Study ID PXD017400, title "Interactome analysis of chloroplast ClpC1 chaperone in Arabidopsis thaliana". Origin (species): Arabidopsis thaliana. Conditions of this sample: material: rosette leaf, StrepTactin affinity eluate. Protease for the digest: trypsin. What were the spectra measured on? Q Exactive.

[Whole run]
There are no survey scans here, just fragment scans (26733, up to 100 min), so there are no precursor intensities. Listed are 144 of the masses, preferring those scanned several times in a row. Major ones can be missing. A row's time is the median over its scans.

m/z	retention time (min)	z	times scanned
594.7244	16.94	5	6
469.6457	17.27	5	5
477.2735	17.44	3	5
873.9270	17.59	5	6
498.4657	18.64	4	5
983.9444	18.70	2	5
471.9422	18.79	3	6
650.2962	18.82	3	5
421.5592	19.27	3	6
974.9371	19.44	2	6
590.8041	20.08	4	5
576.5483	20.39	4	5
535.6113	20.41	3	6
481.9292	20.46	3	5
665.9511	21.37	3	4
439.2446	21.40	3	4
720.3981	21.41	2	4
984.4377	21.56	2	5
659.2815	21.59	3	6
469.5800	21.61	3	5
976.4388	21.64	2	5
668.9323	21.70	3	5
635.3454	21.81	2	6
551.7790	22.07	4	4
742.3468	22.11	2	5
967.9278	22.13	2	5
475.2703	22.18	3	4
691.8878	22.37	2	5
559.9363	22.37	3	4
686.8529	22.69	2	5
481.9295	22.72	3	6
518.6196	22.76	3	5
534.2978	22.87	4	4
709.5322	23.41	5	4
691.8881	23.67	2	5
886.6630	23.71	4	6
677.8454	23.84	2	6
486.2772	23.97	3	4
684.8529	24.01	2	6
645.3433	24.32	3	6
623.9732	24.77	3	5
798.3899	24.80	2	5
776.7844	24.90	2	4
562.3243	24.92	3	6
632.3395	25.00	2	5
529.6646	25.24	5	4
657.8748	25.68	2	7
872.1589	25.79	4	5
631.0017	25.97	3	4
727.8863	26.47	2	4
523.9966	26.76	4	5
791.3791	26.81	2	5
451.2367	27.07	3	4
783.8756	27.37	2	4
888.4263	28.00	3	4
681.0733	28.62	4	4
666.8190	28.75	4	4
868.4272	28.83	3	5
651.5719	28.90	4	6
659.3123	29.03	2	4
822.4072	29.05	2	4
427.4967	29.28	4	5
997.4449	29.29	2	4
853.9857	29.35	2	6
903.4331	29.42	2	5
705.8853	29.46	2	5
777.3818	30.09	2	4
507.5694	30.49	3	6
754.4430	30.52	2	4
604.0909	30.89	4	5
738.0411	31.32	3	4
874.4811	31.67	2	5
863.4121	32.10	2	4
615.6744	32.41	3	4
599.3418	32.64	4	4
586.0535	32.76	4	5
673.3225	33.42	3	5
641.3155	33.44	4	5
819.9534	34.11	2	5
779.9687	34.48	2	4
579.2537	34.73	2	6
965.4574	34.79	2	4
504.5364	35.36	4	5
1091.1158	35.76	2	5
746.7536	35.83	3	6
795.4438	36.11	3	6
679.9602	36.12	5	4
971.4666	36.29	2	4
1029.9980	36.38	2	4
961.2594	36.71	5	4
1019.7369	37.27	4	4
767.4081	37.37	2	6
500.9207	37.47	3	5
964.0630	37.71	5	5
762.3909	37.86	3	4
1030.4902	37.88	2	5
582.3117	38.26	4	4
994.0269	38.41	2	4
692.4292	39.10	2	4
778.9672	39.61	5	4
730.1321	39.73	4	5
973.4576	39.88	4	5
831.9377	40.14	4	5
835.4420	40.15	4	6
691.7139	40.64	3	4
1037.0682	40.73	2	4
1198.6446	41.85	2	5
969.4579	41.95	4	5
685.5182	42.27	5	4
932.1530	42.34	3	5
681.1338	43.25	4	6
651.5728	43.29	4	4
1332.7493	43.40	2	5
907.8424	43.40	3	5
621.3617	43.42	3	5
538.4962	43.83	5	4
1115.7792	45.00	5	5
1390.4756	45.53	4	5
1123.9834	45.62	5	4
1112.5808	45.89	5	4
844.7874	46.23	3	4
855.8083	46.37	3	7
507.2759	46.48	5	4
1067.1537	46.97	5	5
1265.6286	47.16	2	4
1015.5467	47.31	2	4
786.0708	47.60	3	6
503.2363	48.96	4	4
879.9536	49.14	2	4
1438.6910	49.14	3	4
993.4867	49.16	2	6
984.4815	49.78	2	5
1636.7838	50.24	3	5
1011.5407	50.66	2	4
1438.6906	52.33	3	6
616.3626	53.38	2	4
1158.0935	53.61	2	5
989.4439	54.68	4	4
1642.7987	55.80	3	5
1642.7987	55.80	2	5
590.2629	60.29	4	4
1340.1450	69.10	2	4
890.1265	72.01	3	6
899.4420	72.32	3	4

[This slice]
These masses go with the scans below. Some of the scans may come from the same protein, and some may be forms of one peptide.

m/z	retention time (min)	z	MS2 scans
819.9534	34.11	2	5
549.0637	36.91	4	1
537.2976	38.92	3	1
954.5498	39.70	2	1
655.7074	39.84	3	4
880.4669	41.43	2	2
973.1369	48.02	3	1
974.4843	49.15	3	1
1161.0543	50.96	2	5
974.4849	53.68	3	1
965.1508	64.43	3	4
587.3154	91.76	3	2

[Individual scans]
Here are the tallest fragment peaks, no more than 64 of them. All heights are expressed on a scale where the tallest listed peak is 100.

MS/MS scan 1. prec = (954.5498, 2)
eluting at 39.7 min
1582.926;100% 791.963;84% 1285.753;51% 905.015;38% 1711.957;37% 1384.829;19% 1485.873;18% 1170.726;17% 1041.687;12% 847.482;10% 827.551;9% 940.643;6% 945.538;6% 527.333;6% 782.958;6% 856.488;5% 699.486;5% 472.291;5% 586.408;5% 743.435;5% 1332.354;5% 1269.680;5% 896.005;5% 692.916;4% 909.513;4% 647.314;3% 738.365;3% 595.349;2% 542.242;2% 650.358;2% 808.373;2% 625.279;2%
Peak identities:
y5	586.41
y6 +I	699.49
y7 +Q	827.55
y8 +I	940.64
y9 +T	1041.69
y10 +E	1170.73
y11 +D	1285.75
y12 +V	1384.83
y12^2+	692.92
y13 +T	1485.87
y13^2+	743.44
y14 +P	1582.93
y14^2+	791.96
y15 +E	1711.96
y15^2+	856.49
y16^2+ +P	905.02
b7	738.37
y14-18^2+	782.96
y15-18^2+	847.48
y16-18^2+	896.01
precursor-18^2+	945.54
Sequence: VPEPTVDETIQILKGLR
Reliability: 99%
Source protein: Chaperone protein ClpC1, chloroplastic (CLPC1, Q9FI56)

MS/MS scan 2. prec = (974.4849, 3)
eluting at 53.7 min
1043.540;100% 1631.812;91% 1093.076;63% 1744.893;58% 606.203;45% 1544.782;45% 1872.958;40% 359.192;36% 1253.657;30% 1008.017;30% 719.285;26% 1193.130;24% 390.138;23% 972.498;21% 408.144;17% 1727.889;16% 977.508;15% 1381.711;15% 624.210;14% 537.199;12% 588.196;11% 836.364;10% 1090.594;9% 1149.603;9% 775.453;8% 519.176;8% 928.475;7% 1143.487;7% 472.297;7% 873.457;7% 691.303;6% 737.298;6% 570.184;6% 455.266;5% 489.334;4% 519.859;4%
Peak identities:
y3 +PDK	359.19
y6 +RFL	775.45
y8 +SD	977.51
y9 +I	1090.59
y10 +Y	1253.66
y11 +Q	1381.71
y12 +Y	1544.78
y13 +S	1631.81
y14 +L	1744.89
y15 +Q	1872.96
y16^2+ +A	972.50
y17^2+ +A	1008.02
y18^2+ +A	1043.54
y19^2+ +V	1093.08
y20^2+ +L	1149.60
y21^2+ +S	1193.13
b3 +(fo)-YTD	408.14
b5 +ES	624.21
b6 +L	737.30
b7 +V	836.36
y7-17	873.46
y14-17	1727.89
y15-17^2+	928.48
b4-18	519.18
b5-18	606.20
b6-18	719.29
Sequence: (fo)-YTDESLVAAAQLSYQYISDRFLPDK
Reliability: 70%
Alternatives: YT(fo)DESLVAAAQLSYQYISDRFLPDK 15%
The peaks do not settle the modification site.
Source protein: Chaperone protein ClpC1, chloroplastic (CLPC1, Q9FI56)

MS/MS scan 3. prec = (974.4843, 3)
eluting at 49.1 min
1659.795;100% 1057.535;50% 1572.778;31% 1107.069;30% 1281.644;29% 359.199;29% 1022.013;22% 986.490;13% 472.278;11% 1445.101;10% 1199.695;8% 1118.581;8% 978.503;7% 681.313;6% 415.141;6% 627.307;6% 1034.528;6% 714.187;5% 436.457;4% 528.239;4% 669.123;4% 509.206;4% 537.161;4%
Peak identities:
y3 +PDK	359.20
y4 +L	472.28
y9	1118.58
y10 +Y	1281.64
y12 +YQ	1572.78
y13 +S	1659.80
y16^2+ +AQL	986.49
y17^2+ +A	1022.01
y18^2+ +A	1057.54
y19^2+ +V	1107.07
Sequence: YTDESLVAAAQLSYQYIS(fo)DRFLPDK
Reliability: 35%
Source protein: Chaperone protein ClpC1, chloroplastic (CLPC1, Q9FI56), if the peptide is right

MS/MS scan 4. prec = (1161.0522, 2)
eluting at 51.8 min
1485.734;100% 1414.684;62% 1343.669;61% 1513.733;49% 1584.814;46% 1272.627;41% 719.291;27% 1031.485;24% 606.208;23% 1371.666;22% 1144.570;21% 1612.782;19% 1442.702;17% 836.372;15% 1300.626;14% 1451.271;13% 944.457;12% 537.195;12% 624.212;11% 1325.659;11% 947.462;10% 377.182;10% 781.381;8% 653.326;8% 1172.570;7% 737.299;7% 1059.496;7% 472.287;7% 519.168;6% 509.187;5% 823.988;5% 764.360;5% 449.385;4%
Peak identities:
y3 +SDR	377.18
y5 +YI	653.33
y6 +Q	781.38
y7 +Y	944.46
y8 +S	1031.49
y9 +L	1144.57
y10 +Q	1272.63
y11 +A	1343.67
y12 +A	1414.68
y13 +A	1485.73
y14 +V	1584.81
b5	624.21
b6 +L	737.30
b7 +V	836.37
y6-17	764.36
y11-18	1325.66
b4-18	519.17
b5-18	606.21
b6-18	719.29
Sequence: (fo)-YTDESLVAAAQLSYQYISDR
Reliability: 40%
Alternatives: YTDES(fo)LVAAAQLSYQYISDR 30%; YT(fo)DESLVAAAQLSYQYISDR 20%
The peaks do not settle the modification site.
Source protein: Chaperone protein ClpC1, chloroplastic (CLPC1, Q9FI56)

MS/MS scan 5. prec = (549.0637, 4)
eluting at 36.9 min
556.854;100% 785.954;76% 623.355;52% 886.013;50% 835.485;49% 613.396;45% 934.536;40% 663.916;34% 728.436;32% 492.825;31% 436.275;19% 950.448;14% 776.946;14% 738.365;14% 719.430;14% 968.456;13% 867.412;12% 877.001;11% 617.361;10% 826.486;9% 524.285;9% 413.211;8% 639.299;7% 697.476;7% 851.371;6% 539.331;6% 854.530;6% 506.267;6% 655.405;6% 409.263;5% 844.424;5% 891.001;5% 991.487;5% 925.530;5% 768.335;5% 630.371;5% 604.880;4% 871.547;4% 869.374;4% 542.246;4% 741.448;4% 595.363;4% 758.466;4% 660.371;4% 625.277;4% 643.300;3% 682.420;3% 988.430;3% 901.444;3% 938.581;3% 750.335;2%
Against scan 1, the neutral mass is about 285.14 Da heavier. Recurring here: that scan's b7. Moved by the same mass, divided by the ion's charge: that scan's y5 to 871.55 (y7 here), y12^2+ to 835.49 (y14^2+ here), y13^2+ to 886.01 (y15^2+ here), y14^2+ to 934.54 (y16^2+ here).
Peak identities:
y5	630.37
y6 +K	758.47
y7 +L	871.55
y7^2+	436.28
y8^2+ +I	492.83
y9^2+ +Q	556.85
y10^2+ +I	613.40
y10^3+	409.26
y11^2+ +T	663.92
y12^2+ +E	728.44
y13^2+ +D	785.95
y14^2+ +V	835.49
y15^2+ +T	886.01
y16^2+ +P	934.54
y16^3+	623.36
b7	738.37
b8 +E	867.41
b9 +T	968.46
y6-17	741.45
y7-17	854.53
y10-17^2+	604.88
y11-17^2+	655.41
y12-18^2+	719.43
y13-18^2+	776.95
y14-18^2+	826.49
y15-18^2+	877.00
y16-18^2+	925.53
b5-18	506.27
b9-18	950.45
internal PTVDE	542.25
internal PEPTVD	639.30
Sequence: VPEPTVDETIQILKGLRER
Reliability: 98%
Source protein: Chaperone protein ClpC1, chloroplastic (CLPC1, Q9FI56)

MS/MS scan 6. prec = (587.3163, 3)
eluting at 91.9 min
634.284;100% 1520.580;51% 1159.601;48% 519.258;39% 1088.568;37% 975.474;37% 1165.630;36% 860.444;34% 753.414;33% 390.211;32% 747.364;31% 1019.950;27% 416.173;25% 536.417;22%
Peak identities:
y4	390.21
y5 +E	519.26
y6 +D	634.28
y7 +I	747.36
y8 +L	860.44
y9 +D	975.47
y10 +I	1088.57
y11 +A	1159.60
Sequence: FLPDKAIDLIDEAGSR
Reliability: 99%
Source protein: Chaperone protein ClpC1, chloroplastic (CLPC1, Q9FI56) (or a close relative)

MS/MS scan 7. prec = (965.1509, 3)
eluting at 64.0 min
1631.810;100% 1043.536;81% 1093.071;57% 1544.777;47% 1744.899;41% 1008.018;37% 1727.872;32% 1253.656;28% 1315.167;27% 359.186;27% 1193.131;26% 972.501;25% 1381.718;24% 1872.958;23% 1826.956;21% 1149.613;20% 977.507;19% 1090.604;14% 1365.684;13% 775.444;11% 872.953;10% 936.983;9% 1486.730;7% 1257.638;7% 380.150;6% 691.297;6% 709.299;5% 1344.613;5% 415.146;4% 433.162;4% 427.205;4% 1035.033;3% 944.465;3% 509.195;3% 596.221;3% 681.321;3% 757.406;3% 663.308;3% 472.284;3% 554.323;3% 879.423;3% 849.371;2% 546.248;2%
Peak identities:
y4	472.28
y6 +RF	775.44
y8 +SD	977.51
y9 +I	1090.60
y10 +Y	1253.66
y11 +Q	1381.72
y12 +Y	1544.78
y13 +S	1631.81
y14 +L	1744.90
y14^2+	872.95
y15 +Q	1872.96
y15^2+	936.98
y16^2+ +A	972.50
y17^2+ +A	1008.02
y18^2+ +A	1043.54
y19^2+ +V	1093.07
y20^2+ +L	1149.61
y21^2+ +S	1193.13
y22^2+ +E	1257.64
y23^2+ +D	1315.17
y24^2+ +T	1365.68
b3 +YTD	380.15
b4 +E	509.20
b5 +S	596.22
b6 +L	709.30
b8 +VA	879.42
y14-17	1727.87
y18-17^2+	1035.03
b6-18	691.30
Sequence: YTDESLVAAAQLSYQYISDRFLPDK
Reliability: 99%
Source protein: Chaperone protein ClpC1, chloroplastic (CLPC1, Q9FI56)

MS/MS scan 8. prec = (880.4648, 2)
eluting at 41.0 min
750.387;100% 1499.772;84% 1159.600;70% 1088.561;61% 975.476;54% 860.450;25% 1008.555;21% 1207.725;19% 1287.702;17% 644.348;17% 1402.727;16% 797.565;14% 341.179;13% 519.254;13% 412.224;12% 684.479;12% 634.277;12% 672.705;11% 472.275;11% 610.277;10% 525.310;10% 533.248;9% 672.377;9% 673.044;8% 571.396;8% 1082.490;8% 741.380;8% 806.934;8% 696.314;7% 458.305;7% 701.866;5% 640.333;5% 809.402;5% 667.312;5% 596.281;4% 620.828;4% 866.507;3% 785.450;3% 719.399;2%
The same neutral mass as scan 6, at another charge, but 51 min earlier. Recurring here: scan 6's y5, y6, y8, y9, y10 and y11.
Peak identities:
y5	519.25
y6 +D	634.28
y8 +LI	860.45
y9 +D	975.48
y10 +I	1088.56
y11 +A	1159.60
y12 +K	1287.70
y12^2+	644.35
y13 +D	1402.73
y13^2+	701.87
y14 +P	1499.77
y14^2+	750.39
y15^2+ +L	806.93
b6	672.38
b7 +I	785.45
b14-17^2+	741.38
internal PDKA	412.22
internal PDKAID	640.33
Sequence: FLPDKAIDLIDEAGSR
Reliability: 99%
Source protein: Chaperone protein ClpC1, chloroplastic (CLPC1, Q9FI56) (or a close relative)

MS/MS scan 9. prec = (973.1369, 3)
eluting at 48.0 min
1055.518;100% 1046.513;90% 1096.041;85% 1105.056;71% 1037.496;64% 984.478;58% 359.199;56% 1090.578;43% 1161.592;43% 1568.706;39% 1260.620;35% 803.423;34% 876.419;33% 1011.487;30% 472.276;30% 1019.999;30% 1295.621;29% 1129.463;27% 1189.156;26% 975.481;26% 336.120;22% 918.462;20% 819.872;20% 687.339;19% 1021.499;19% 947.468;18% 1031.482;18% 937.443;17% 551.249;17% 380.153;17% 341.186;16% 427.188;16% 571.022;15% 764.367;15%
Peak identities:
y3 +PDK	359.20
y4 +L	472.28
y16^2+	984.48
y17^2+ +A	1020.00
y18^2+ +A	1055.52
y19^2+ +V	1105.06
y20^2+ +L	1161.59
b10	1021.50
y3-18	341.19
y13-17^2+	819.87
y14-17^2+	876.42
y16-18^2+	975.48
y17-17^2+	1011.49
y18-18^2+	1046.51
y19-18^2+	1096.04
y22-18^2+	1260.62
Sequence: YTDESLVAAAQLSYQYISDRFLPDK plus an aluminium ion in place of three protons (+23.958 Da), site not determined
Reliability: 40%
Source protein: Chaperone protein ClpC1, chloroplastic (CLPC1, Q9FI56), if the peptide is right

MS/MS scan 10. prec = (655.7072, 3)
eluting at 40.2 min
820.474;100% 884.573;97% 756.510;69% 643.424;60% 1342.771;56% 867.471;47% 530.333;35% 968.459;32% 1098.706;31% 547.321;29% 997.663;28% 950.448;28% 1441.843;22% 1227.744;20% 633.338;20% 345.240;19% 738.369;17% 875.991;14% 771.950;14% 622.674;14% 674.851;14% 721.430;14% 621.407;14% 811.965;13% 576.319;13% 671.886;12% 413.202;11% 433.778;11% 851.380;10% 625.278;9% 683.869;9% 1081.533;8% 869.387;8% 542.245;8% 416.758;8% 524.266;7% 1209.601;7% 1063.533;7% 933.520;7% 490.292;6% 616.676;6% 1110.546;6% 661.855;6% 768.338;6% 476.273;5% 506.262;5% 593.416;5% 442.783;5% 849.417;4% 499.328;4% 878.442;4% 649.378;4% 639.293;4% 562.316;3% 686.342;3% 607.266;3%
Compared with scan 1, the neutral mass is about 57.01 Da heavier. Shared peaks include that scan's b7. Shifted by that mass: that scan's y5 to 643.42, y6 to 756.51, y7 to 884.57, y8 to 997.66, y9 to 1098.71.
Peak identities:
y4	530.33
y5 +L	643.42
y6 +I	756.51
y7 +Q	884.57
y7^2+	442.78
y8 +I	997.66
y8^2+	499.33
y9 +T	1098.71
y10 +E	1227.74
y11 +D	1342.77
y11^2+	671.89
y12 +V	1441.84
y12^2+	721.43
y13^2+ +T	771.95
y14^2+ +P	820.47
y14^3+	547.32
y16^2+ +PE	933.52
b5	524.27
b7 +VD	738.37
b9 +ET	968.46
b10 +I	1081.53
b11 +Q	1209.60
y14-17^2+	811.97
y15-18^2+	875.99
b5-18	506.26
b9-18	950.45
b10-18	1063.53
internal PTVD	413.20
internal PTVDE	542.25
Sequence: VPEPTVDETIQILK(cam)GLR
Reliability: 70%
Source protein: Chaperone protein ClpC1, chloroplastic (CLPC1, Q9FI56), if the peptide is right

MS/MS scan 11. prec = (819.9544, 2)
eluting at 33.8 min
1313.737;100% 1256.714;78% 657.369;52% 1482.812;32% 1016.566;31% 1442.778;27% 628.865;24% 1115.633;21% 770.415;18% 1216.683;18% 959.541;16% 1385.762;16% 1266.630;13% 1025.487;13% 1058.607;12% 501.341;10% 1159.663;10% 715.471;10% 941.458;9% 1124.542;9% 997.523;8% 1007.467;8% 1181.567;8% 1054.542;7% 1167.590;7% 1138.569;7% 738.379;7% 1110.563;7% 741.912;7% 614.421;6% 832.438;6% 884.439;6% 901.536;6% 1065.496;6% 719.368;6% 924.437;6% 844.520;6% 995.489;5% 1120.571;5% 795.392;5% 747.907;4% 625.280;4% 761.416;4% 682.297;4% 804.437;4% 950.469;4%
Peak identities:
y4	501.34
y5 +I	614.42
y6 +T	715.47
y7 +E	844.52
y8 +D(cam)	1016.57
y9 +V	1115.63
y10 +T	1216.68
y11 +P	1313.74
y11^2+	657.37
y12 +E	1442.78
y13^2+ +P	770.42
b7	795.39
b8 +E	924.44
b9 +T	1025.49
b10 +I	1138.57
b11 +Q	1266.63
y13-18^2+	761.42
b9-18	1007.47
b10-18	1120.57
Sequence: VPEPTVD(cam)ETIQILK
Reliability: 40%
Alternatives: (cam)-VPEPTVDETIQILK 35%; VPEPTVDE(cam)TIQILK 5%
The peaks do not settle the modification site.
Source protein: Chaperone protein ClpC1, chloroplastic (CLPC1, Q9FI56), if the peptide is right

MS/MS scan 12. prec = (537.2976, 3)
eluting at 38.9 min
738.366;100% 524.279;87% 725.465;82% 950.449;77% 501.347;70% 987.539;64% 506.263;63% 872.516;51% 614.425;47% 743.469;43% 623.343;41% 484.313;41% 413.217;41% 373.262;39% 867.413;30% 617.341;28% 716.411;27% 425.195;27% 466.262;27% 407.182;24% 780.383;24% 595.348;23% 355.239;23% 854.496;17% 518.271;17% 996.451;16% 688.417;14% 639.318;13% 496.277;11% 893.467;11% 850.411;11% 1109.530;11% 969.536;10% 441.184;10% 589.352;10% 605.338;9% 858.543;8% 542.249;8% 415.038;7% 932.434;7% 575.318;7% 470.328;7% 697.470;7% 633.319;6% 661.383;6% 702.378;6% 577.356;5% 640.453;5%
Peak identities:
y4	501.35
y5 +I	614.43
y6 +T(fo)	743.47
y7 +E	872.52
y8 +D	987.54
b5	524.28
b6 +V	623.34
b7 +D	738.37
b8 +E	867.41
b9 +T(fo)	996.45
b10 +I	1109.53
y4-17	484.31
y6-18	725.47
y7-18	854.50
y8-18	969.54
b5-18	506.26
b6-18	605.34
a5	496.28
a6	595.35
internal PTVDE	542.25
Sequence: VPEPTVDET(fo)IQILK
Reliability: 40%
Source protein: Chaperone protein ClpC1, chloroplastic (CLPC1, Q9FI56), if the peptide is right

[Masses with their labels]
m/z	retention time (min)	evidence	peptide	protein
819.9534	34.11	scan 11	VPEPTVD(cam)ETIQILK (only a guess)	CLPC1, if the peptide is right
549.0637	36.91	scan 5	VPEPTVDETIQILKGLRER	CLPC1
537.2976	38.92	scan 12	VPEPTVDET(fo)IQILK (only a guess)	CLPC1, if the peptide is right
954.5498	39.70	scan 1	VPEPTVDETIQILKGLR	CLPC1
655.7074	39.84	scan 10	VPEPTVDETIQILK(cam)GLR (uncertain)	CLPC1, if the peptide is right
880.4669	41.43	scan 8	FLPDKAIDLIDEAGSR	CLPC1 (or a close relative)
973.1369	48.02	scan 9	YTDESLVAAAQLSYQYISDRFLPDK with an aluminium ion in place of three protons (+23.958 Da); the site is not settled (only a guess)	CLPC1, if the peptide is right
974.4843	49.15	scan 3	YTDESLVAAAQLSYQYIS(fo)DRFLPDK (only a guess)	CLPC1, if the peptide is right
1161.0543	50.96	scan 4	(fo)-YTDESLVAAAQLSYQYISDR (site uncertain)	CLPC1
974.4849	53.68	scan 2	(fo)-YTDESLVAAAQLSYQYISDRFLPDK (site uncertain)	CLPC1
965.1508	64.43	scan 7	YTDESLVAAAQLSYQYISDRFLPDK	CLPC1
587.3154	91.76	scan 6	FLPDKAIDLIDEAGSR	CLPC1 (or a close relative)

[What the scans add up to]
- Scans 1, 2, 4, 5, 6, 7 and 8: 5 peptides of Chaperone protein ClpC1, chloroplastic (CLPC1, Q9FI56). These scans cover residues 433-451 and 460-495 of its 929 residues. 1 of the peptides could also come from a close relative. Scans 3, 9, 10, 11 and 12 may belong here too.